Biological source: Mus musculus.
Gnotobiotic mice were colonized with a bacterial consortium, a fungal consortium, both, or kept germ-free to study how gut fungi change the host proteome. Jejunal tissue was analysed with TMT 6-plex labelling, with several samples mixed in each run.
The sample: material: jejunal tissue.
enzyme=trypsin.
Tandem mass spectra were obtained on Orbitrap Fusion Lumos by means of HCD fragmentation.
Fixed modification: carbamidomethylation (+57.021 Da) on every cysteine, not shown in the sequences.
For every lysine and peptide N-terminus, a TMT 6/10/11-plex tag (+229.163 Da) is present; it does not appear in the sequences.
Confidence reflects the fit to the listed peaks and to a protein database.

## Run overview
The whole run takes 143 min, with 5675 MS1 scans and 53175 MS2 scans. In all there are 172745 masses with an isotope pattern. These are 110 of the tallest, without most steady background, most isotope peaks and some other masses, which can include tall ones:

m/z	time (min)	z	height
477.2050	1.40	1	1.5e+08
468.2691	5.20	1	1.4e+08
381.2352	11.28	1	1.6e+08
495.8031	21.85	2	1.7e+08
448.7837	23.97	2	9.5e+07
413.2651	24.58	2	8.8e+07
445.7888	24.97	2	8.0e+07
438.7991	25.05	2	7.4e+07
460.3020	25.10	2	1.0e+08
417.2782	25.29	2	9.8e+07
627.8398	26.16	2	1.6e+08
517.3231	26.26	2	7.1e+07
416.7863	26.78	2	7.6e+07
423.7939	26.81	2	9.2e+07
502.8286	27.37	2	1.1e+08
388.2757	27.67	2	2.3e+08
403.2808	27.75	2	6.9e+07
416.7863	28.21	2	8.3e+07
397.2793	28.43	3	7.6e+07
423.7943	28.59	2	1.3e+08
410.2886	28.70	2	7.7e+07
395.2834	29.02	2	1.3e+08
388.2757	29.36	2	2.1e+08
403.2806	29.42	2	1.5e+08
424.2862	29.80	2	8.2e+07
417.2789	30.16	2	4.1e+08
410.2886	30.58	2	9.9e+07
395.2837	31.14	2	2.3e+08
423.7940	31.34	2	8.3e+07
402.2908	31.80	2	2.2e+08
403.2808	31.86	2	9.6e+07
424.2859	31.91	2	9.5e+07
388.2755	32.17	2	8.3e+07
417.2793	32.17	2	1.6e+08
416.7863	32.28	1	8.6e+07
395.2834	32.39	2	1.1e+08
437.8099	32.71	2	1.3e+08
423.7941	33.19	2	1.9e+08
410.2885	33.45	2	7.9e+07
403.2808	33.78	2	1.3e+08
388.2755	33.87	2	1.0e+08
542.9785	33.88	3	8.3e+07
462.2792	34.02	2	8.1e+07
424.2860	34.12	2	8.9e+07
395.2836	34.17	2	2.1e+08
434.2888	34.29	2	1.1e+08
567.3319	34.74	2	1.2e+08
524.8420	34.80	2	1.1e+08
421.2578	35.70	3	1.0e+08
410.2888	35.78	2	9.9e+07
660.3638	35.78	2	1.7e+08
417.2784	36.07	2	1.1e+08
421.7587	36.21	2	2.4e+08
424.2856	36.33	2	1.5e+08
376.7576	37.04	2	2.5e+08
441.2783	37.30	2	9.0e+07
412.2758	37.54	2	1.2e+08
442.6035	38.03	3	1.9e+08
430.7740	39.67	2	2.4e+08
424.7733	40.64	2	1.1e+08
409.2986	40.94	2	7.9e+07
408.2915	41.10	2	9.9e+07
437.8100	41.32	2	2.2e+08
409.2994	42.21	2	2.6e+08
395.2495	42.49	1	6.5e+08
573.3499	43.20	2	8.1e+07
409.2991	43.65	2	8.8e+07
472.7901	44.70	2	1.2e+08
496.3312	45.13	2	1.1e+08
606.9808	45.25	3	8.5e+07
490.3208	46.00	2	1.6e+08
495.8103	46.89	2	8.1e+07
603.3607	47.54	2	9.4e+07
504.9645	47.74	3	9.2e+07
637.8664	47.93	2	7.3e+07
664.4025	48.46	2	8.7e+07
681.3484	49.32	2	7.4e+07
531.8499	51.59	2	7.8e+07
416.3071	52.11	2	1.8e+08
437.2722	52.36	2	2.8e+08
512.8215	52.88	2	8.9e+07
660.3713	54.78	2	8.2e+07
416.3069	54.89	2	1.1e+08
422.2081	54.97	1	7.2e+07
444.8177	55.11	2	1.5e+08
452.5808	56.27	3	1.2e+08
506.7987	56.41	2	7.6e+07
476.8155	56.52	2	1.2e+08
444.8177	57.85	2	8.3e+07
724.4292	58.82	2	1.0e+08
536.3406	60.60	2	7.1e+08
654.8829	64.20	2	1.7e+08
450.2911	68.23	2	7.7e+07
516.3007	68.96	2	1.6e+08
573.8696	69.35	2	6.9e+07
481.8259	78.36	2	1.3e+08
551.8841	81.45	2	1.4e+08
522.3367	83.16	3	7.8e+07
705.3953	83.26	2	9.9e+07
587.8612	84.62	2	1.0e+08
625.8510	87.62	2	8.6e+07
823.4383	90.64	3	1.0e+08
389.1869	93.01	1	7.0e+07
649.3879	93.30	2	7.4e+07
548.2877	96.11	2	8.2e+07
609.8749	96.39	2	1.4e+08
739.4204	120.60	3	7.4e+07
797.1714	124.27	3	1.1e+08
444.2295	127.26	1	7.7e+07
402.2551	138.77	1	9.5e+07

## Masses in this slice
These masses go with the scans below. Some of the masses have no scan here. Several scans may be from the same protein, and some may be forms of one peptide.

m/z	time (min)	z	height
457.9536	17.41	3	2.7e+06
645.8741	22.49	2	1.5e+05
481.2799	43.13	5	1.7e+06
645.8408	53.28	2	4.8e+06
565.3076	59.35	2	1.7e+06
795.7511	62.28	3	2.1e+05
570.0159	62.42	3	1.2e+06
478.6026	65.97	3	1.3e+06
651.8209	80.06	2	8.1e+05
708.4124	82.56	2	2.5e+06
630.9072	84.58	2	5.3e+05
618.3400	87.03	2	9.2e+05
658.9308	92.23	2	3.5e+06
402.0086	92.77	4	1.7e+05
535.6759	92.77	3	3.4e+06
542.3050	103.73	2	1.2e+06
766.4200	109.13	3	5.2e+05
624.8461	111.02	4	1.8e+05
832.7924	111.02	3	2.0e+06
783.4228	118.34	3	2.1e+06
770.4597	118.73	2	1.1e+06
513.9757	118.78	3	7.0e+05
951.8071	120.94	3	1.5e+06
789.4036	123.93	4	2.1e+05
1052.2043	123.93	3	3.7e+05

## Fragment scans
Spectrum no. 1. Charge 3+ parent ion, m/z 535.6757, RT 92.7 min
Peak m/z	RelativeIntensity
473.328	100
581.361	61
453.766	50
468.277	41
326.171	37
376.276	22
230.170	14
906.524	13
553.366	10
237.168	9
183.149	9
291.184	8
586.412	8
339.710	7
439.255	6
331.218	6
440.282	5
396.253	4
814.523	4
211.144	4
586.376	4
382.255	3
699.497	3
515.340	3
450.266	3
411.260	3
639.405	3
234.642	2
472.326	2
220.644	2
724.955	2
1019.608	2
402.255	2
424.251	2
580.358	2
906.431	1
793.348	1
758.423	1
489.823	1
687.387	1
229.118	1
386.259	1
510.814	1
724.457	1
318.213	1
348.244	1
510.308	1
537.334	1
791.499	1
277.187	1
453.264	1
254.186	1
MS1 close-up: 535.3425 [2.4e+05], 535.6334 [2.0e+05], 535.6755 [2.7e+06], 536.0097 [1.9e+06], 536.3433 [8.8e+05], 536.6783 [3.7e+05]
Putative peptide: THLPIDLLPK (firm)
Source protein: Sulfotransferase 1B1 (Sult1b1, Q9QWG7)
Ion assignments: 376.276 -> y1 | 473.328 -> y2 | 237.168 -> y2(2+) | 586.412 -> y3 | 699.497 -> y4 | 814.523 -> y5 | 331.218 -> b1 | 468.277 -> b2 | 234.642 -> b2(2+) | 581.361 -> b3 | 291.184 -> b3(2+) | 339.710 -> b4(2+) | 791.499 -> b5 | 396.253 -> b5(2+) | 906.524 -> b6 | 453.766 -> b6(2+) | 1019.608 -> b7 | 510.308 -> b7(2+) | 450.266 -> b2-H2O | 440.282 -> a2 | 553.366 -> a3 | 183.149 -> internal-LP-CO | 211.144 -> internal-LP | 229.118 -> internal-ID | 326.171 -> internal-PID | 439.255 -> internal-LPID | 230.170 -> tag ion | 510.814 -> b7(2+) isotope

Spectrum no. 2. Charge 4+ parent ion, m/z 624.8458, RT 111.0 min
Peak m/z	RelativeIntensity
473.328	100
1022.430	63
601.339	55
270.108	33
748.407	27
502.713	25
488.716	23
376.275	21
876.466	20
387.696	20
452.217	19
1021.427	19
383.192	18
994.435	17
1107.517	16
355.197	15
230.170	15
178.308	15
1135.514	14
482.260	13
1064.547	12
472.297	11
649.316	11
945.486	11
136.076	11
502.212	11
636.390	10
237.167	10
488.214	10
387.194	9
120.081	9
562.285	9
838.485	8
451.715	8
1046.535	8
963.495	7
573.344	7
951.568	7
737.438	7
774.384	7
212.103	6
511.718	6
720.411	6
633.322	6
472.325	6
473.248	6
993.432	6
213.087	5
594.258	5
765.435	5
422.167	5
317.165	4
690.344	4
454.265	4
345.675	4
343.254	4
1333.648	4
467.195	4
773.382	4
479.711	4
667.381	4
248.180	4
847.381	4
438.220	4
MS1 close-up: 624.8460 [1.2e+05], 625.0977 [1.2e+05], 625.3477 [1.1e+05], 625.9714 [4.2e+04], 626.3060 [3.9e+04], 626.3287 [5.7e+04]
Putative peptide: IEEFQSTPGDIVITTYPK (firm)
Source protein: Sulfotransferase 1B1 (Sult1b1, Q9QWG7)
Ion assignments: 376.275 -> y1 | 473.328 -> y2 | 237.167 -> y2(2+) | 636.390 -> y3 | 737.438 -> y4 | 838.485 -> y5 | 951.568 -> y6 | 343.254 -> b1 | 472.297 -> b2 | 601.339 -> b3 | 748.407 -> b4 | 876.466 -> b5 | 963.495 -> b6 | 1064.547 -> b7 | 1333.648 -> b10 | 720.411 -> y4-NH3 | 945.486 -> b6-H2O | 1046.535 -> b7-H2O | 573.344 -> a3 | 270.108 -> internal-PGD | 383.192 -> internal-PGDI | 482.260 -> internal-PGDIV | 120.081 -> immonium F | 136.076 -> immonium Y | 230.170 -> tag ion

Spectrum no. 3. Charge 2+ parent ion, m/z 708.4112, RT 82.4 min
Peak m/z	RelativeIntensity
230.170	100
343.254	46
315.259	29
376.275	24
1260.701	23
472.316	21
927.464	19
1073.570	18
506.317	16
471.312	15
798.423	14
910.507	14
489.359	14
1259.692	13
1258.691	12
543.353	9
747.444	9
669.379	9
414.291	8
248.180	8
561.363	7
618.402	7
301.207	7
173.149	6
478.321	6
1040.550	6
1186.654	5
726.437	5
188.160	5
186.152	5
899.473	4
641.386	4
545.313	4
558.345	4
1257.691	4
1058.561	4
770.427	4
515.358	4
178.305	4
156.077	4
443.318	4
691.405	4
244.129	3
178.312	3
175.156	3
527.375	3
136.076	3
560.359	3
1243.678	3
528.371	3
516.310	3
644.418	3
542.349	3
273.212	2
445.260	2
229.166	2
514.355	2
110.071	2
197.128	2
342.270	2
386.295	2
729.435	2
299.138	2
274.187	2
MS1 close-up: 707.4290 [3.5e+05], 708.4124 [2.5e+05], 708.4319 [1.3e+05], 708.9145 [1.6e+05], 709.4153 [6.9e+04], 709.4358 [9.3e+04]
Putative peptide: LYYEELK (firm)
Source protein: Sulfotransferase 1B1 (Sult1b1, Q9QWG7) (or a close relative)
Ion assignments: 376.275 -> y1 | 489.359 -> y2 | 618.402 -> y3 | 747.444 -> y4 | 910.507 -> y5 | 1073.570 -> y6 | 343.254 -> b1 | 506.317 -> b2 | 669.379 -> b3 | 798.423 -> b4 | 927.464 -> b5 | 1040.550 -> b6 | 729.435 -> y4-H2O | 315.259 -> a1 | 478.321 -> a2 | 641.386 -> a3 | 770.427 -> a4 | 899.473 -> a5 | 136.076 -> immonium Y | 230.170 -> tag ion

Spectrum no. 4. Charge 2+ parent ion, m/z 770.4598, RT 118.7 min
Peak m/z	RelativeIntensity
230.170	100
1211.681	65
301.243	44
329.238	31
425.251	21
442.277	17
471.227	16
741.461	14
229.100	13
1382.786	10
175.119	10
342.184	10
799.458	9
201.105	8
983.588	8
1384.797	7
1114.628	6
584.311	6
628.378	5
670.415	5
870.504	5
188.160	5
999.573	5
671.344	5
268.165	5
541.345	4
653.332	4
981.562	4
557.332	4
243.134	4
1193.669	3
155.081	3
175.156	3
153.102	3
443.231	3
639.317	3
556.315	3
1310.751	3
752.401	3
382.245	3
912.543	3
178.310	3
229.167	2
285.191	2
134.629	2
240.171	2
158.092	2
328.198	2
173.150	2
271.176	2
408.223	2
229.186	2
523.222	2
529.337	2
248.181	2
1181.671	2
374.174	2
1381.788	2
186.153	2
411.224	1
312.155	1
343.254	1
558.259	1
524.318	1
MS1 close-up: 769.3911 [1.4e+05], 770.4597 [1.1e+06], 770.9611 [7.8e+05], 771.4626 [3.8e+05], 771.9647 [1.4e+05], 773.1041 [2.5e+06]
Putative peptide: VPMLELSVPGIR (firm)
Source protein: Sulfotransferase 1B1 (Sult1b1, Q9QWG7)
Ion assignments: 175.119 -> y1 | 442.277 -> y4 | 541.345 -> y5 | 628.378 -> y6 | 741.461 -> y7 | 870.504 -> y8 | 983.588 -> y9 | 1114.628 -> y10 | 1211.681 -> y11 | 329.238 -> b1 | 557.332 -> b3 | 670.415 -> b4 | 799.458 -> b5 | 912.543 -> b6 | 999.573 -> b7 | 158.092 -> y1-NH3 | 271.176 -> y2-NH3 | 328.198 -> y3-NH3 | 425.251 -> y4-NH3 | 524.318 -> y5-NH3 | 1193.669 -> y11-H2O | 981.562 -> b7-H2O | 301.243 -> a1 | 529.337 -> a3 | 155.081 -> internal-PG | 201.105 -> internal-PM-CO | 229.100 -> internal-PM | 243.134 -> internal-LE | 268.165 -> internal-PGI | 342.184 -> internal-PML | 374.174 -> internal-MLE | 471.227 -> internal-PMLE | 584.311 -> internal-PMLEL | 671.344 -> internal-PMLELS | 230.170 -> tag ion

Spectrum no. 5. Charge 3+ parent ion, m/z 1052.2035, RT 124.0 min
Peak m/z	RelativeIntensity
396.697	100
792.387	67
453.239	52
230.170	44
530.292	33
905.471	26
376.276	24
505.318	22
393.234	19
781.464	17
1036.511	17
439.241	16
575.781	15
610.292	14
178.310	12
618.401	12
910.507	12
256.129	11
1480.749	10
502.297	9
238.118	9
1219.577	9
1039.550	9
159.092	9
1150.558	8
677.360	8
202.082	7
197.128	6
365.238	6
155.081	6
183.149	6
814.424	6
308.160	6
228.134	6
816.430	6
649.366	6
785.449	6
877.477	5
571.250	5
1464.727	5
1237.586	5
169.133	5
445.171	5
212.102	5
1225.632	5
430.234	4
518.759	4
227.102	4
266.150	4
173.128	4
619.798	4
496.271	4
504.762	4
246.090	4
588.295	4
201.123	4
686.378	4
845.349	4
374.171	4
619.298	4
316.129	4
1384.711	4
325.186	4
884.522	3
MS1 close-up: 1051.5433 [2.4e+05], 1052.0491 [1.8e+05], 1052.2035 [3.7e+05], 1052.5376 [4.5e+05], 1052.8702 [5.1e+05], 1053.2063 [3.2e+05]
Putative peptide: YHFDLMNSINPLPGTWEEYLEK (firm)
Source protein: Sulfotransferase 1B1 (Sult1b1, Q9QWG7)
Ion assignments: 376.276 -> y1 | 505.318 -> y2 | 618.401 -> y3 | 781.464 -> y4 | 910.507 -> y5 | 1039.550 -> y6 | 1225.632 -> y7 | 1480.749 -> y10 | 393.234 -> b1 | 530.292 -> b2 | 677.360 -> b3 | 792.387 -> b4 | 396.697 -> b4(2+) | 905.471 -> b5 | 453.239 -> b5(2+) | 1036.511 -> b6 | 518.759 -> b6(2+) | 1150.558 -> b7 | 575.781 -> b7(2+) | 1237.586 -> b8 | 619.298 -> b8(2+) | 1219.577 -> b8-H2O | 610.292 -> b8-H2O(2+) | 365.238 -> a1 | 502.297 -> a2 | 649.366 -> a3 | 877.477 -> a5 | 155.081 -> internal-PG | 173.128 -> internal-SI-CO | 201.123 -> internal-SI | 202.082 -> internal-NS | 212.102 -> internal-NP | 228.134 -> internal-IN | 238.118 -> internal-PGT-H2O | 246.090 -> internal-MN | 256.129 -> internal-PGT | 316.129 -> internal-WE | 325.186 -> internal-INP | 445.171 -> internal-WEE | 571.250 -> internal-PGTWE | 159.092 -> immonium W | 230.170 -> tag ion | 619.798 -> b8(2+) isotope

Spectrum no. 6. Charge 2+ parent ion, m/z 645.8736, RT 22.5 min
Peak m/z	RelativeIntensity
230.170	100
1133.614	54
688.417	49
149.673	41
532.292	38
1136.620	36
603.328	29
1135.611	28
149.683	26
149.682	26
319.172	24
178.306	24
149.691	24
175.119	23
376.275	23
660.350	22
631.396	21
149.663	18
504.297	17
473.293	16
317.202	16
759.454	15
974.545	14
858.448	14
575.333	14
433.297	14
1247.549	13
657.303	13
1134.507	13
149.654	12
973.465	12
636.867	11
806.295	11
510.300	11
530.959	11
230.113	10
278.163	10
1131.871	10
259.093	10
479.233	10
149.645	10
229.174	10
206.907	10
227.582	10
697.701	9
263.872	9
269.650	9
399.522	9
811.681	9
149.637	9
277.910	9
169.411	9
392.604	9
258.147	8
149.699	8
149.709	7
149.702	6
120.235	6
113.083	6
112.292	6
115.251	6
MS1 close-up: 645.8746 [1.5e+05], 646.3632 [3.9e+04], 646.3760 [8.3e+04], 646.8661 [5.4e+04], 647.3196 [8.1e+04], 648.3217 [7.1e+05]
Putative peptide: SSGAAGPTGK (firm)
Source protein: Luc7-like protein 3 (Luc7l3, Q5SUF2)
Ion assignments: 376.275 -> y1 | 433.297 -> y2 | 631.396 -> y4 | 688.417 -> y5 | 759.454 -> y6 | 974.545 -> y9 | 317.202 -> b1 | 532.292 -> b4 | 603.328 -> b5 | 660.350 -> b6 | 858.448 -> b8 | 504.297 -> a4 | 575.333 -> a5 | 636.867 -> precursor-H2O(2+) | 230.170 -> tag ion

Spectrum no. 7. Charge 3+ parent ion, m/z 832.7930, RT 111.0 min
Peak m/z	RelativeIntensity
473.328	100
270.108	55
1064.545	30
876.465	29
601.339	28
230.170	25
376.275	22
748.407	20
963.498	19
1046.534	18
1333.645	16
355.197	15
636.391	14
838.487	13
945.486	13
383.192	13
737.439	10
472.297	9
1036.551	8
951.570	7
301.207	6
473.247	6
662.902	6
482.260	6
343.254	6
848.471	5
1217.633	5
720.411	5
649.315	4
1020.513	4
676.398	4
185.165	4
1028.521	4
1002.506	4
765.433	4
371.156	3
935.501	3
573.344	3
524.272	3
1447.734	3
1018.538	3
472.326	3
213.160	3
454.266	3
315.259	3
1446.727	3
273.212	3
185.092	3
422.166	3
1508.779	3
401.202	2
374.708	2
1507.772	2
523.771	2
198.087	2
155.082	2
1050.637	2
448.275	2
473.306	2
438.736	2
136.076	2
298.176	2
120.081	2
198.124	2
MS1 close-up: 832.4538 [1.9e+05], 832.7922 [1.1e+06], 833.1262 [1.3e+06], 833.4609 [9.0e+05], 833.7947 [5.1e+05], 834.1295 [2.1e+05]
Same neutral mass as scan 2, at another charge and at about the same time. Recurring here: scan 2's b7, b10, y1, y2, y3, y4, y5 and y6.
Putative peptide: IEEFQSTPGDIVITTYPK (firm)
Source protein: Sulfotransferase 1B1 (Sult1b1, Q9QWG7)
Ion assignments: 376.275 -> y1 | 473.328 -> y2 | 636.391 -> y3 | 737.439 -> y4 | 838.487 -> y5 | 951.570 -> y6 | 1050.637 -> y7 | 343.254 -> b1 | 472.297 -> b2 | 601.339 -> b3 | 748.407 -> b4 | 876.465 -> b5 | 963.498 -> b6 | 1064.545 -> b7 | 1333.645 -> b10 | 1446.727 -> b11 | 720.411 -> y4-NH3 | 945.486 -> b6-H2O | 1046.534 -> b7-H2O | 315.259 -> a1 | 573.344 -> a3 | 848.471 -> a5 | 935.501 -> a6 | 1036.551 -> a7 | 155.082 -> internal-PG | 185.165 -> internal-IV-CO | 213.160 -> internal-IV | 270.108 -> internal-PGD | 371.156 -> internal-TPGD | 383.192 -> internal-PGDI | 482.260 -> internal-PGDIV | 120.081 -> immonium F | 136.076 -> immonium Y | 230.170 -> tag ion | 1447.734 -> b11 isotope

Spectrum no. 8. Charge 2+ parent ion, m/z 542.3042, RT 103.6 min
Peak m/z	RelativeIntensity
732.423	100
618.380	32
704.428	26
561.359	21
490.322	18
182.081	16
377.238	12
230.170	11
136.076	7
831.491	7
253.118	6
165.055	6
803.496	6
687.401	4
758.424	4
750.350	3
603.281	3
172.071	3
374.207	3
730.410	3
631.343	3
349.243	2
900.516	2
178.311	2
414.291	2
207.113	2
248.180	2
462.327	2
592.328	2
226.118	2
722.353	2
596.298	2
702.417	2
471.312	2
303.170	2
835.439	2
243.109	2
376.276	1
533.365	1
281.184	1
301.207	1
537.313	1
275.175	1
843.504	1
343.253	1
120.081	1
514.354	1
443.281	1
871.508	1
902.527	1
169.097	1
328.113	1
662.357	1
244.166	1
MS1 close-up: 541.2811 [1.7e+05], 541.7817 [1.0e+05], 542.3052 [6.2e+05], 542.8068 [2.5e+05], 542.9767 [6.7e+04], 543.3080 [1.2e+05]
Putative peptide: FLAGNVAY (firm)
Source protein: Sulfotransferase 1B1 (Sult1b1, Q9QWG7)
Ion assignments: 182.081 -> y1 | 253.118 -> y2 | 377.238 -> b1 | 490.322 -> b2 | 561.359 -> b3 | 618.380 -> b4 | 732.423 -> b5 | 831.491 -> b6 | 902.527 -> b7 | 349.243 -> a1 | 462.327 -> a2 | 533.365 -> a3 | 704.428 -> a5 | 803.496 -> a6 | 172.071 -> internal-GN | 243.109 -> internal-AGN | 120.081 -> immonium F | 136.076 -> immonium Y | 230.170 -> tag ion

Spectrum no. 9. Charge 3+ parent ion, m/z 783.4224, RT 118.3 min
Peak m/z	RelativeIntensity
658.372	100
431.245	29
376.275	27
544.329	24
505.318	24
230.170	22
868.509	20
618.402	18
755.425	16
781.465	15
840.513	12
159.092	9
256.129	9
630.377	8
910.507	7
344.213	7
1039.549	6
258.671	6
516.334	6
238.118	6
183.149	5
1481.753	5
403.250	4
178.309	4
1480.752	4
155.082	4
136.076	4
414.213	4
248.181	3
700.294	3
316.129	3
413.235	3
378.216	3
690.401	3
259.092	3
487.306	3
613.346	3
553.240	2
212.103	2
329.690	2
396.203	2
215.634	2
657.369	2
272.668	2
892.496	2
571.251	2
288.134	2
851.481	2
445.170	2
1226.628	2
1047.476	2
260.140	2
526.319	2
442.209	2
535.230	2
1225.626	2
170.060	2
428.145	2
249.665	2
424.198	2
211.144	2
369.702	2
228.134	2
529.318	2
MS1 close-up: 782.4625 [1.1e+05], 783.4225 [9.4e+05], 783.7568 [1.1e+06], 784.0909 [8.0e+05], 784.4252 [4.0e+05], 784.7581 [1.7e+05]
Compared with scan 5, this peptide measures about 806.34 Da lighter. Shared peaks include scan 5's y1, y2, y3, y4, y5, y6, y7 and y10. Shifted by that mass: scan 5's b7 to 344.213 (b1 here), b8 to 431.245 (b2 here).
Putative peptide: NSINPLPGTWEEYLEK (firm)
Source protein: Sulfotransferase 1B1 (Sult1b1, Q9QWG7)
Ion assignments: 376.275 -> y1 | 505.318 -> y2 | 618.402 -> y3 | 781.465 -> y4 | 910.507 -> y5 | 1039.549 -> y6 | 1225.626 -> y7 | 1480.752 -> y10 | 344.213 -> b1 | 431.245 -> b2 | 544.329 -> b3 | 658.372 -> b4 | 755.425 -> b5 | 868.509 -> b6 | 487.306 -> y2-H2O | 892.496 -> y5-H2O | 413.235 -> b2-H2O | 526.319 -> b3-H2O | 851.481 -> b6-NH3 | 403.250 -> a2 | 516.334 -> a3 | 630.377 -> a4 | 840.513 -> a6 | 155.082 -> internal-PG | 183.149 -> internal-PL-CO | 211.144 -> internal-PL | 212.103 -> internal-NP | 228.134 -> internal-IN | 238.118 -> internal-PGT-H2O | 256.129 -> internal-PGT | 259.092 -> internal-EE | 260.140 -> internal-TW-CO | 288.134 -> internal-TW | 316.129 -> internal-WE | 442.209 -> internal-PGTW | 445.170 -> internal-WEE | 571.251 -> internal-PGTWE | 700.294 -> internal-PGTWEE | 136.076 -> immonium Y | 159.092 -> immonium W | 230.170 -> tag ion | 1226.628 -> y7 isotope | 1481.753 -> y10 isotope

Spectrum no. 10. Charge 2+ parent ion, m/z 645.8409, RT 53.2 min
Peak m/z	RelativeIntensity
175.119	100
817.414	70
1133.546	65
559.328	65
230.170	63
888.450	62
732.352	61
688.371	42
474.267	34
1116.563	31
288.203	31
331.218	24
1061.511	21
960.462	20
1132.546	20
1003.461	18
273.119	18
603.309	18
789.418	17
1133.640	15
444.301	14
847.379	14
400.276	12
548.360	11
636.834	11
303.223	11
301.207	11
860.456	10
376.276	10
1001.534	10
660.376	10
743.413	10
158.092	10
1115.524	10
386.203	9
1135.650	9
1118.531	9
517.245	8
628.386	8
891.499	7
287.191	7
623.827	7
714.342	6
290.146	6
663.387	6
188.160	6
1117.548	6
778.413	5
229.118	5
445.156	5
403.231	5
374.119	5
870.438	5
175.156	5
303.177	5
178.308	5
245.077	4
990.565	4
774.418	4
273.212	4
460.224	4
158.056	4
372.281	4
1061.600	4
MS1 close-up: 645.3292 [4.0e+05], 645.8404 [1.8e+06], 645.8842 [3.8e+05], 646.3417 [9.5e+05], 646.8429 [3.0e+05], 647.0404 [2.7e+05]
Putative peptide: TLDEEALDR (firm)
Source protein: Sulfotransferase 1B1 (Sult1b1, Q9QWG7)
Ion assignments: 175.119 -> y1 | 290.146 -> y2 | 403.231 -> y3 | 474.267 -> y4 | 603.309 -> y5 | 732.352 -> y6 | 847.379 -> y7 | 960.462 -> y8 | 331.218 -> b1 | 444.301 -> b2 | 559.328 -> b3 | 688.371 -> b4 | 817.414 -> b5 | 888.450 -> b6 | 1001.534 -> b7 | 1116.563 -> b8 | 158.092 -> y1-NH3 | 273.119 -> y2-NH3 | 386.203 -> y3-NH3 | 714.342 -> y6-H2O | 870.438 -> b6-H2O | 303.223 -> a1 | 660.376 -> a4 | 789.418 -> a5 | 860.456 -> a6 | 636.834 -> precursor-H2O(2+) | 229.118 -> internal-LD | 245.077 -> internal-DE | 374.119 -> internal-DEE | 445.156 -> internal-DEEA | 230.170 -> tag ion

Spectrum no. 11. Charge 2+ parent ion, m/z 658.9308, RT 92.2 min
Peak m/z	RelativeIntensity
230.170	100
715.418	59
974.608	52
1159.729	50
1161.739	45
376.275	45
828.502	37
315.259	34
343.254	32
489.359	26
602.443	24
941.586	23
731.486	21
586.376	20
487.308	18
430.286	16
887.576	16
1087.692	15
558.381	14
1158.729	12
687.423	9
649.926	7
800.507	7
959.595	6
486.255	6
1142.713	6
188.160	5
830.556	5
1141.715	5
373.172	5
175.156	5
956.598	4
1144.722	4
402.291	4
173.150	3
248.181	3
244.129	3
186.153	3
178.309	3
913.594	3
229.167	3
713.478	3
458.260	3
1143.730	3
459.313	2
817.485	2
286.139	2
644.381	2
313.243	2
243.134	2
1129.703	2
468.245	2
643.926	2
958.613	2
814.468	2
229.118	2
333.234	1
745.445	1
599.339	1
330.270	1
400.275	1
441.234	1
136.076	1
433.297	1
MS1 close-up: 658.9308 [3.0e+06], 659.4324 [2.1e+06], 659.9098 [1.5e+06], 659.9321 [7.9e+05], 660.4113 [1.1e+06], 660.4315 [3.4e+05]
Putative peptide: ISGVELLK (firm)
Source protein: Sulfotransferase 1B1 (Sult1b1, Q9QWG7)
Ion assignments: 376.275 -> y1 | 489.359 -> y2 | 602.443 -> y3 | 731.486 -> y4 | 830.556 -> y5 | 887.576 -> y6 | 974.608 -> y7 | 343.254 -> b1 | 430.286 -> b2 | 487.308 -> b3 | 586.376 -> b4 | 715.418 -> b5 | 828.502 -> b6 | 941.586 -> b7 | 713.478 -> y4-H2O | 956.598 -> y7-H2O | 315.259 -> a1 | 402.291 -> a2 | 459.313 -> a3 | 558.381 -> a4 | 687.423 -> a5 | 800.507 -> a6 | 913.594 -> a7 | 649.926 -> precursor-H2O(2+) | 229.118 -> internal-VE | 243.134 -> internal-EL | 244.129 -> internal-SGV | 286.139 -> internal-GVE | 373.172 -> internal-SGVE | 230.170 -> tag ion

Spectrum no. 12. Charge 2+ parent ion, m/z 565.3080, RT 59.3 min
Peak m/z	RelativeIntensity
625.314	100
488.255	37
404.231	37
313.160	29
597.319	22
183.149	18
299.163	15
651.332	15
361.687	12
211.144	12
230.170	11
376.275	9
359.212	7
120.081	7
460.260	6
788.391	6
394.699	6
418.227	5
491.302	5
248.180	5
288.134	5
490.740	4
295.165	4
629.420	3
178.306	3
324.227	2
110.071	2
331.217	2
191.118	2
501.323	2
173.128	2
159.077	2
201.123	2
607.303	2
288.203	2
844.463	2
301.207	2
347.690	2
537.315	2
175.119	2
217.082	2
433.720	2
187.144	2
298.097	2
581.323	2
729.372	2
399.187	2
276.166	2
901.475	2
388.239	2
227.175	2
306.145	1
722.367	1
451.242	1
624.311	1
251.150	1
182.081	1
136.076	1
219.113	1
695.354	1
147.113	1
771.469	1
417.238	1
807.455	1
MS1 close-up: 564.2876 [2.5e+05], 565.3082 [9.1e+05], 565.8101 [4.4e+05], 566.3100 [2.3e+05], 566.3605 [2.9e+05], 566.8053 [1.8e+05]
Putative peptide: EEHPLLY (good)
Source protein: Sulfotransferase 1B1 (Sult1b1, Q9QWG7)
Ion assignments: 182.081 -> y1 | 295.165 -> y2 | 359.212 -> b1 | 488.255 -> b2 | 625.314 -> b3 | 722.367 -> b4 | 361.687 -> b4(2+) | 418.227 -> b5(2+) | 607.303 -> b3-H2O | 331.217 -> a1 | 460.260 -> a2 | 597.319 -> a3 | 183.149 -> internal-PL-CO | 211.144 -> internal-PL | 227.175 -> internal-LL | 324.227 -> internal-PLL | 110.071 -> immonium H | 136.076 -> immonium Y | 230.170 -> tag ion

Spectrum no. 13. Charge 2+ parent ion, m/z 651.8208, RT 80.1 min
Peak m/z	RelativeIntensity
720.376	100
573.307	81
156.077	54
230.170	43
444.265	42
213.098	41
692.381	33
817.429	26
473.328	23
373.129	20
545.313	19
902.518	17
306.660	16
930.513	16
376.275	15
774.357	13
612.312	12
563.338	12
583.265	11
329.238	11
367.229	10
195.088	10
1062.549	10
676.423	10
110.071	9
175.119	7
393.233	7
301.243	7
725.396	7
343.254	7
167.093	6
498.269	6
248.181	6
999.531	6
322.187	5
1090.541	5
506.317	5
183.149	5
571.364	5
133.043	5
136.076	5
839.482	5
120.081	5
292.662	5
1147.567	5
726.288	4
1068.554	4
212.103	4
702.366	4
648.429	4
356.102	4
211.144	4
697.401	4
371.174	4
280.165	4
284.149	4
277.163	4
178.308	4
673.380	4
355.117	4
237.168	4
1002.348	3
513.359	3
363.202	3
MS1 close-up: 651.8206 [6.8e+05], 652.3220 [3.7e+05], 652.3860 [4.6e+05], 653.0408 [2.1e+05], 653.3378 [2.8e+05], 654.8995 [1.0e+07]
Putative peptide: VDEFPLCGH (firm)
Source protein: Large ribosomal subunit protein uL16 (Rpl10, Q6ZWV3) (or a close relative)
Ion assignments: 156.077 -> y1 | 213.098 -> y2 | 373.129 -> y3 | 583.265 -> y5 | 329.238 -> b1 | 444.265 -> b2 | 573.307 -> b3 | 720.376 -> b4 | 817.429 -> b5 | 930.513 -> b6 | 1090.541 -> b7 | 1147.567 -> b8 | 195.088 -> y2-H2O | 355.117 -> y3-H2O | 702.366 -> b4-H2O | 301.243 -> a1 | 545.313 -> a3 | 692.381 -> a4 | 902.518 -> a6 | 1062.549 -> a7 | 183.149 -> internal-PL-CO | 211.144 -> internal-PL | 371.174 -> internal-PLC | 110.071 -> immonium H | 120.081 -> immonium F | 133.043 -> immonium C(cam) | 230.170 -> tag ion

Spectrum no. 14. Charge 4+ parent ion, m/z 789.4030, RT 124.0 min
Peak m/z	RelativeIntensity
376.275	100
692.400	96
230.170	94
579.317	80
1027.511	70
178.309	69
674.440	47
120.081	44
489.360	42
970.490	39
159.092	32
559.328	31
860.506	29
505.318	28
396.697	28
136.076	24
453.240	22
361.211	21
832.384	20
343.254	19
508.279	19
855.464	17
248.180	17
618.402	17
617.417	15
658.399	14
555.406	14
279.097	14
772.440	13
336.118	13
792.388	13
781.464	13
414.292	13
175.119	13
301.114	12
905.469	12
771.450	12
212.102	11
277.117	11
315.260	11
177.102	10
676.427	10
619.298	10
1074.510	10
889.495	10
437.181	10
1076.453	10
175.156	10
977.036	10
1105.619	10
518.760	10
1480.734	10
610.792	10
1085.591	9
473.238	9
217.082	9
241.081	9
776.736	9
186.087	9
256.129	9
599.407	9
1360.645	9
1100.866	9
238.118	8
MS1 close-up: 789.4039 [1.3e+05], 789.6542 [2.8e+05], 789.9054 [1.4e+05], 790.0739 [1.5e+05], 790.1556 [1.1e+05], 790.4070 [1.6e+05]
Same neutral mass as scan 5, at another charge and at about the same time. Recurring here: scan 5's b5, b5(2+), b6(2+), b8(2+), y1, y2, y3 and y4.
Putative peptide: YHFDLMNSINPLPGTWEEYLEK (good)
Source protein: Sulfotransferase 1B1 (Sult1b1, Q9QWG7)
Ion assignments: 376.275 -> y1 | 505.318 -> y2 | 618.402 -> y3 | 781.464 -> y4 | 792.388 -> b4 | 396.697 -> b4(2+) | 905.469 -> b5 | 453.240 -> b5(2+) | 518.760 -> b6(2+) | 619.298 -> b8(2+) | 238.118 -> internal-PGT-H2O | 256.129 -> internal-PGT | 120.081 -> immonium F | 136.076 -> immonium Y | 159.092 -> immonium W | 230.170 -> tag ion

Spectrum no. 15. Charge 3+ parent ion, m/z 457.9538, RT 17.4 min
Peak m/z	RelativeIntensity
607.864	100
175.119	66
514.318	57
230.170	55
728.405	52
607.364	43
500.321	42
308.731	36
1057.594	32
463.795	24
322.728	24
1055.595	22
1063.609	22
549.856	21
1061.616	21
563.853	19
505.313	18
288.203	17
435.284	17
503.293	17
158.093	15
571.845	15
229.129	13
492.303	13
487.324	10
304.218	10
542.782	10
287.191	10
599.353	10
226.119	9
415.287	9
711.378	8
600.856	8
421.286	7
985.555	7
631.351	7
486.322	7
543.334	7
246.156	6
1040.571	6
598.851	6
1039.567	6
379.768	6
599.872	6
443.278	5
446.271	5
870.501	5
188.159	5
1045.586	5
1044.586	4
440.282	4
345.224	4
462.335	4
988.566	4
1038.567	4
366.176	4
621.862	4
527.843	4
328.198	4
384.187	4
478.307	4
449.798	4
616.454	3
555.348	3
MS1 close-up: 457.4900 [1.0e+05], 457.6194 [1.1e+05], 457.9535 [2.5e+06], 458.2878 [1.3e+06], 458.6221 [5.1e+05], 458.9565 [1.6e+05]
Putative peptide: GKPQGTVAR (firm)
Source protein: Large ribosomal subunit protein uL16 (Rpl10, Q6ZWV3) (or a close relative)
Ion assignments: 175.119 -> y1 | 246.156 -> y2 | 345.224 -> y3 | 446.271 -> y4 | 503.293 -> y5 | 631.351 -> y6 | 728.405 -> y7 | 543.334 -> y8(2+) | 287.191 -> b1 | 322.728 -> b2(2+) | 435.284 -> b4(2+) | 463.795 -> b5(2+) | 514.318 -> b6(2+) | 563.853 -> b7(2+) | 158.093 -> y1-NH3 | 229.129 -> y2-NH3 | 328.198 -> y3-NH3 | 711.378 -> y7-NH3 | 505.313 -> b6-H2O(2+) | 616.454 -> a2 | 384.187 -> internal-PQGT | 230.170 -> tag ion

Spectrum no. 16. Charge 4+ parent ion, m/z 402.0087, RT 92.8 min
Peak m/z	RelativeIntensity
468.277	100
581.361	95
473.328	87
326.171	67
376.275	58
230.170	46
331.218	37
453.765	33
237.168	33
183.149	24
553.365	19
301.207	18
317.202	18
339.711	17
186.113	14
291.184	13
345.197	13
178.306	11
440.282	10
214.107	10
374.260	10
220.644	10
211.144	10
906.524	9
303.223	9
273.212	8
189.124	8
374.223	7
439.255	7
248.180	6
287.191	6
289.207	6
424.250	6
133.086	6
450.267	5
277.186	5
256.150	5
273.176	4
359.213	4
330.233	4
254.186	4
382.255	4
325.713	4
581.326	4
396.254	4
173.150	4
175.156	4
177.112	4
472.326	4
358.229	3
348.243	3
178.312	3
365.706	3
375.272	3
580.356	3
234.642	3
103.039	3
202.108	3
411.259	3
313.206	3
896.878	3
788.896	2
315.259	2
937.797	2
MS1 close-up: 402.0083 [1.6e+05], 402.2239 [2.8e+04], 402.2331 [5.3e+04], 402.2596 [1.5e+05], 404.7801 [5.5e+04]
The same neutral mass as scan 1, in a different charge state and at about the same time. The peaks in common include scan 1's b3(2+), b4(2+), b5(2+), b6, b6(2+), y1, y2 and y2(2+).
Putative peptide: THLPIDLLPK (firm)
Source protein: Sulfotransferase 1B1 (Sult1b1, Q9QWG7)
Ion assignments: 376.275 -> y1 | 473.328 -> y2 | 237.168 -> y2(2+) | 331.218 -> b1 | 468.277 -> b2 | 234.642 -> b2(2+) | 581.361 -> b3 | 291.184 -> b3(2+) | 339.711 -> b4(2+) | 396.254 -> b5(2+) | 906.524 -> b6 | 453.765 -> b6(2+) | 450.267 -> b2-H2O | 303.223 -> a1 | 440.282 -> a2 | 553.365 -> a3 | 183.149 -> internal-LP-CO | 211.144 -> internal-LP | 326.171 -> internal-PID | 439.255 -> internal-LPID | 230.170 -> tag ion

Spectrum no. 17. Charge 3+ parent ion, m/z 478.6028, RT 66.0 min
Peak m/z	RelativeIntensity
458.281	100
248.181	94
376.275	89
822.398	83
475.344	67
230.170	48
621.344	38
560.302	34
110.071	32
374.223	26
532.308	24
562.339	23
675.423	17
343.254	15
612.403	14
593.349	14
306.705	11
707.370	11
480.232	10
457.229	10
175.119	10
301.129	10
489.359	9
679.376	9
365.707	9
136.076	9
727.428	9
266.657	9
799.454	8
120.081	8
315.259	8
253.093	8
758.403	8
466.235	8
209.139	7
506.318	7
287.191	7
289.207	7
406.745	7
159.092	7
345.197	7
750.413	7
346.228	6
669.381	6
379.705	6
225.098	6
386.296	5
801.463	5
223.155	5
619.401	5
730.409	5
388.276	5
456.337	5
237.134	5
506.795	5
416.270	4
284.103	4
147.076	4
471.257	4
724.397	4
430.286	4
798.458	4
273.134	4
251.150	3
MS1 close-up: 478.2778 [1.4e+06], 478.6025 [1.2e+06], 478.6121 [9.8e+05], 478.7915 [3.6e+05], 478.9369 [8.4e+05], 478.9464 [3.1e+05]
Putative peptide: GSWFDHVK (firm)
Source protein: Sulfotransferase 1B1 (Sult1b1, Q9QWG7) (or a close relative)
Ion assignments: 376.275 -> y1 | 475.344 -> y2 | 612.403 -> y3 | 306.705 -> y3(2+) | 727.428 -> y4 | 287.191 -> b1 | 374.223 -> b2 | 560.302 -> b3 | 707.370 -> b4 | 822.398 -> b5 | 480.232 -> b6(2+) | 346.228 -> a2 | 532.308 -> a3 | 679.376 -> a4 | 209.139 -> internal-HV-CO | 225.098 -> internal-DH-CO | 237.134 -> internal-HV | 253.093 -> internal-DH | 110.071 -> immonium H | 120.081 -> immonium F | 159.092 -> immonium W | 230.170 -> tag ion

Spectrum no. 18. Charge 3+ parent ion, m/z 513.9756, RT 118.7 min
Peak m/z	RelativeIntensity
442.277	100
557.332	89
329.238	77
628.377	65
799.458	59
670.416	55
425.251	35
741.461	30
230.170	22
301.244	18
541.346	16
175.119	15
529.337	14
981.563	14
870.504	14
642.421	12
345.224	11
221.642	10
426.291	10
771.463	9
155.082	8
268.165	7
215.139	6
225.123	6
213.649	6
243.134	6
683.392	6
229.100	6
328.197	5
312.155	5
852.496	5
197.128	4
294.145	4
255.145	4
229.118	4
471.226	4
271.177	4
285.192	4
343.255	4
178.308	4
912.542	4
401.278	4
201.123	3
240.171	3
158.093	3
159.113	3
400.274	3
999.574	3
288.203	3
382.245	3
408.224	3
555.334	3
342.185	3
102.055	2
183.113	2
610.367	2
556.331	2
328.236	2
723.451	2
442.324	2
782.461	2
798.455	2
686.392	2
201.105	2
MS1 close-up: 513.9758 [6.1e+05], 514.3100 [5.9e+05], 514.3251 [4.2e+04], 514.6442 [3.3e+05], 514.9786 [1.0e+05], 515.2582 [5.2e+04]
The same neutral mass as scan 4, at another charge and at about the same time. Shared peaks include scan 4's b6, b7, y1, y4, y5, y6, y7 and y8.
Putative peptide: VPMLELSVPGIR (firm)
Source protein: Sulfotransferase 1B1 (Sult1b1, Q9QWG7)
Ion assignments: 175.119 -> y1 | 288.203 -> y2 | 345.224 -> y3 | 442.277 -> y4 | 221.642 -> y4(2+) | 541.346 -> y5 | 271.177 -> y5(2+) | 628.377 -> y6 | 741.461 -> y7 | 870.504 -> y8 | 329.238 -> b1 | 426.291 -> b2 | 557.332 -> b3 | 670.416 -> b4 | 799.458 -> b5 | 912.542 -> b6 | 999.574 -> b7 | 158.093 -> y1-NH3 | 328.197 -> y3-NH3 | 425.251 -> y4-NH3 | 610.367 -> y6-H2O | 723.451 -> y7-H2O | 852.496 -> y8-H2O | 981.563 -> b7-H2O | 301.244 -> a1 | 529.337 -> a3 | 642.421 -> a4 | 771.463 -> a5 | 155.082 -> internal-PG | 183.113 -> internal-LS-H2O | 197.128 -> internal-VP | 201.105 -> internal-PM-CO | 201.123 -> internal-LS | 215.139 -> internal-LE-CO | 225.123 -> internal-LE-H2O | 229.100 -> internal-PM | 243.134 -> internal-LE | 268.165 -> internal-PGI | 342.185 -> internal-PML | 471.226 -> internal-PMLE | 102.055 -> immonium E | 230.170 -> tag ion

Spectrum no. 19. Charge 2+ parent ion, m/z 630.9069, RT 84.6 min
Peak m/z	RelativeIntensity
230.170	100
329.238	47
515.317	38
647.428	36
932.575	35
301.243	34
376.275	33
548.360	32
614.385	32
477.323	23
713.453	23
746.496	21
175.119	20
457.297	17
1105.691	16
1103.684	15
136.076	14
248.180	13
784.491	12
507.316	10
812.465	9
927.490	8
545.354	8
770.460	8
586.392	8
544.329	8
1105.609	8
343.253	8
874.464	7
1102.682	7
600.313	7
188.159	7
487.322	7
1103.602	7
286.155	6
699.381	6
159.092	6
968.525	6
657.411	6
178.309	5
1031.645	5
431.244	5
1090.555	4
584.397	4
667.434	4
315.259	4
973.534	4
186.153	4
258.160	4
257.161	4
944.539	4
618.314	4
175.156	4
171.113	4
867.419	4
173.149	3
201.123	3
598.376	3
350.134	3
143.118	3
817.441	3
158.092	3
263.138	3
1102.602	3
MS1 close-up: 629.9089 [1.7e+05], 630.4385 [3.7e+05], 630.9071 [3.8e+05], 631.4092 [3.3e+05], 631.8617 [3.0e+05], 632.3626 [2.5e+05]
Putative peptide: VWVVATK (firm)
Source protein: Platelet-activating factor acetylhydrolase IB subunit beta (Pafah1b1, P63005)
Ion assignments: 376.275 -> y1 | 477.323 -> y2 | 548.360 -> y3 | 647.428 -> y4 | 746.496 -> y5 | 932.575 -> y6 | 329.238 -> b1 | 515.317 -> b2 | 614.385 -> b3 | 713.453 -> b4 | 784.491 -> b5 | 301.243 -> a1 | 487.322 -> a2 | 586.392 -> a3 | 143.118 -> internal-VA-CO | 171.113 -> internal-VA | 258.160 -> internal-WV-CO | 286.155 -> internal-WV | 159.092 -> immonium W | 230.170 -> tag ion

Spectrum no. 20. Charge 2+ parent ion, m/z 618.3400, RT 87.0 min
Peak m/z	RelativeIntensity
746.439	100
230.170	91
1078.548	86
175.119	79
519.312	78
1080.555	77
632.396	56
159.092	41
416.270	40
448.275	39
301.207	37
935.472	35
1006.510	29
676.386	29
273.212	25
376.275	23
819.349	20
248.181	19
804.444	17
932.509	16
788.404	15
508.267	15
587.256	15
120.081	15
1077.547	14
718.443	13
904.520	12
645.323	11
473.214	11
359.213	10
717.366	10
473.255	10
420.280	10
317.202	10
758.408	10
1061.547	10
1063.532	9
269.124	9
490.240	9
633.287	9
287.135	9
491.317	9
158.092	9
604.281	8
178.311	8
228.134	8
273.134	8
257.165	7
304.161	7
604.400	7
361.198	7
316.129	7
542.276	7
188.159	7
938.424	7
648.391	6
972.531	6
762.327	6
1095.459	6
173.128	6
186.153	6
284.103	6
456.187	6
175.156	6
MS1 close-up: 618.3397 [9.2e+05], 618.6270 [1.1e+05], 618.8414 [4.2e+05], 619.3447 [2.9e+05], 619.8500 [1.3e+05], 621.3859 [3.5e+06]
Putative peptide: AFALNWER (firm)
Source protein: Sulfotransferase 1B1 (Sult1b1, Q9QWG7)
Ion assignments: 175.119 -> y1 | 304.161 -> y2 | 490.240 -> y3 | 604.281 -> y4 | 717.366 -> y5 | 788.404 -> y6 | 935.472 -> y7 | 301.207 -> b1 | 448.275 -> b2 | 519.312 -> b3 | 632.396 -> b4 | 746.439 -> b5 | 932.509 -> b6 | 158.092 -> y1-NH3 | 287.135 -> y2-NH3 | 473.214 -> y3-NH3 | 587.256 -> y4-NH3 | 273.212 -> a1 | 420.280 -> a2 | 491.317 -> a3 | 604.400 -> a4 | 718.443 -> a5 | 904.520 -> a6 | 228.134 -> internal-LN | 316.129 -> internal-WE | 120.081 -> immonium F | 159.092 -> immonium W | 230.170 -> tag ion

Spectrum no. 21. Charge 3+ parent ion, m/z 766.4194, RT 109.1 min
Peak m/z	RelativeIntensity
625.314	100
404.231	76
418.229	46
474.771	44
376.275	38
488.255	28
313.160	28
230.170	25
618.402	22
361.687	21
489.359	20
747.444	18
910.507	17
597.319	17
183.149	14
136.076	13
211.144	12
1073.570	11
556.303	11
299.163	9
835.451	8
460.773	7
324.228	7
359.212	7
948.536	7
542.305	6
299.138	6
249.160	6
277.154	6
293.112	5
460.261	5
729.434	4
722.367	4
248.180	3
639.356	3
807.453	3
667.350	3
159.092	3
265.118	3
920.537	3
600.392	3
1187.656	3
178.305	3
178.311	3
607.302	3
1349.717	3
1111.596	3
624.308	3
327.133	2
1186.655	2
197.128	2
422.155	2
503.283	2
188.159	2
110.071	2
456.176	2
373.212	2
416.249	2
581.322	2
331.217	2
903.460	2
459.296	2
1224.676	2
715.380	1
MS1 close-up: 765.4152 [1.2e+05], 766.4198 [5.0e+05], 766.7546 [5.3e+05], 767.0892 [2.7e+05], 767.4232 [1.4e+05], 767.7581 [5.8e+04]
Against scan 3, the neutral mass is about 881.43 Da heavier. Shared peaks include that scan's y1, y2, y3, y4, y5 and y6. Shifted by that mass: scan 3's b1 to 1224.676 (b8 here).
Putative peptide: EEHPLLYLYYEELK (firm)
Source protein: Sulfotransferase 1B1 (Sult1b1, Q9QWG7)
Ion assignments: 376.275 -> y1 | 489.359 -> y2 | 618.402 -> y3 | 747.444 -> y4 | 910.507 -> y5 | 1073.570 -> y6 | 1186.655 -> y7 | 1349.717 -> y8 | 359.212 -> b1 | 488.255 -> b2 | 625.314 -> b3 | 313.160 -> b3(2+) | 722.367 -> b4 | 361.687 -> b4(2+) | 835.451 -> b5 | 418.229 -> b5(2+) | 948.536 -> b6 | 474.771 -> b6(2+) | 1111.596 -> b7 | 556.303 -> b7(2+) | 1224.676 -> b8 | 600.392 -> y3-H2O | 729.434 -> y4-H2O | 607.302 -> b3-H2O | 331.217 -> a1 | 460.261 -> a2 | 597.319 -> a3 | 807.453 -> a5 | 920.537 -> a6 | 183.149 -> internal-PL-CO | 211.144 -> internal-PL | 249.160 -> internal-LY-CO | 265.118 -> internal-YE-CO | 277.154 -> internal-LY | 293.112 -> internal-YE | 299.138 -> internal-YY-CO | 324.228 -> internal-PLL | 327.133 -> internal-YY | 422.155 -> internal-YEE | 456.176 -> internal-YYE | 110.071 -> immonium H | 136.076 -> immonium Y | 230.170 -> tag ion | 1187.656 -> y7 isotope

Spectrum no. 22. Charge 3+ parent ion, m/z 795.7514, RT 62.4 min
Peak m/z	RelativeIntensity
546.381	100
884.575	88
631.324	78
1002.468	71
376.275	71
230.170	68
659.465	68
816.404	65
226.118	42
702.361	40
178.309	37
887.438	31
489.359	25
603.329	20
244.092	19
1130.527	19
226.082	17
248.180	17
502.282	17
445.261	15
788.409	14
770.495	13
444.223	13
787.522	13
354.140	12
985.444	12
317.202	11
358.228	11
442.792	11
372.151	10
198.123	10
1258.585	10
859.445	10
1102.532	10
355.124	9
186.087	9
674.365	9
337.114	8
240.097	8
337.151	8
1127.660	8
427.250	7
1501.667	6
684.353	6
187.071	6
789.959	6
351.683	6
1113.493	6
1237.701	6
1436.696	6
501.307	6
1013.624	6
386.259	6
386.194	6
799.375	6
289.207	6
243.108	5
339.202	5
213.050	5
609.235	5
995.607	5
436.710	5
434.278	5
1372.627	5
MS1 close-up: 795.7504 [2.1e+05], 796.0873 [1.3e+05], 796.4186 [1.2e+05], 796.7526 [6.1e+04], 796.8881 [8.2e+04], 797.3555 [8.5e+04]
Putative peptide: SQGEANADQQNEPQLGLK (firm)
Source protein: SUMO-activating enzyme subunit 2 (Uba2, Q9Z1F9)
Ion assignments: 376.275 -> y1 | 489.359 -> y2 | 546.381 -> y3 | 659.465 -> y4 | 787.522 -> y5 | 884.575 -> y6 | 442.792 -> y6(2+) | 1013.624 -> y7 | 1127.660 -> y8 | 317.202 -> b1 | 445.261 -> b2 | 502.282 -> b3 | 631.324 -> b4 | 702.361 -> b5 | 816.404 -> b6 | 887.438 -> b7 | 1002.468 -> b8 | 1130.527 -> b9 | 1258.585 -> b10 | 1372.627 -> b11 | 1501.667 -> b12 | 770.495 -> y5-NH3 | 434.278 -> y6-NH3(2+) | 995.607 -> y7-H2O | 1237.701 -> y9-H2O | 427.250 -> b2-H2O | 684.353 -> b5-H2O | 799.375 -> b6-NH3 | 985.444 -> b8-NH3 | 1113.493 -> b9-NH3 | 289.207 -> a1 | 603.329 -> a4 | 674.365 -> a5 | 788.409 -> a6 | 859.445 -> a7 | 1102.532 -> a9 | 186.087 -> internal-QG | 187.071 -> internal-GE | 198.123 -> internal-PQ-CO | 226.118 -> internal-PQ | 243.108 -> internal-QN | 244.092 -> internal-DQ | 339.202 -> internal-PQL | 372.151 -> internal-DQQ | 230.170 -> tag ion

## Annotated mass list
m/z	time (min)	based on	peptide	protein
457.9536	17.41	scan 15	GKPQGTVAR	Rpl10 (or a close relative)
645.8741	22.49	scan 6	SSGAAGPTGK	Luc7l3
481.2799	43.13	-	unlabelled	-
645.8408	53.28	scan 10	TLDEEALDR	Sult1b1
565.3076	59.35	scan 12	EEHPLLY	Sult1b1
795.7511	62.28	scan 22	SQGEANADQQNEPQLGLK	Uba2
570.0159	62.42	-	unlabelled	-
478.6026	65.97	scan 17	GSWFDHVK	Sult1b1 (or a close relative)
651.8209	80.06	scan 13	VDEFPLCGH	Rpl10 (or a close relative)
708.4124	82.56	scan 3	LYYEELK	Sult1b1 (or a close relative)
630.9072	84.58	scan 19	VWVVATK	Pafah1b1
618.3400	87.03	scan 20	AFALNWER	Sult1b1
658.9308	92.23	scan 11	ISGVELLK	Sult1b1
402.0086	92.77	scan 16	THLPIDLLPK	Sult1b1
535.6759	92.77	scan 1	THLPIDLLPK	Sult1b1
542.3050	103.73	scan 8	FLAGNVAY	Sult1b1
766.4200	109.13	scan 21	EEHPLLYLYYEELK	Sult1b1
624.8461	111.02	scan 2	IEEFQSTPGDIVITTYPK	Sult1b1
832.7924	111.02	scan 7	IEEFQSTPGDIVITTYPK	Sult1b1
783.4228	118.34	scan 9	NSINPLPGTWEEYLEK	Sult1b1
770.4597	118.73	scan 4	VPMLELSVPGIR	Sult1b1
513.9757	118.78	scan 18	VPMLELSVPGIR	Sult1b1
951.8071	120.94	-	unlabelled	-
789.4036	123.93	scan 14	YHFDLMNSINPLPGTWEEYLEK	Sult1b1
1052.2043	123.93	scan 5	YHFDLMNSINPLPGTWEEYLEK	Sult1b1

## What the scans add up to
- Scans 1, 2, 3, 4, 5, 7, 8, 9, 10, 11, 12, 14, 16, 17, 18, 20 and 21: 13 peptides of Sulfotransferase 1B1 (Sult1b1, Q9QWG7). These scans cover residues 23-48, 79-98, 108-117, 141-178, 185-198 and 215-223 of its 299 residues. 2 of the peptides could also come from a close relative.
- Scans 13 and 15: 2 peptides of Large ribosomal subunit protein uL16 (Rpl10, Q6ZWV3). These scans cover residues 43-51 and 120-128 of its 214 residues. Each could also come from a close relative.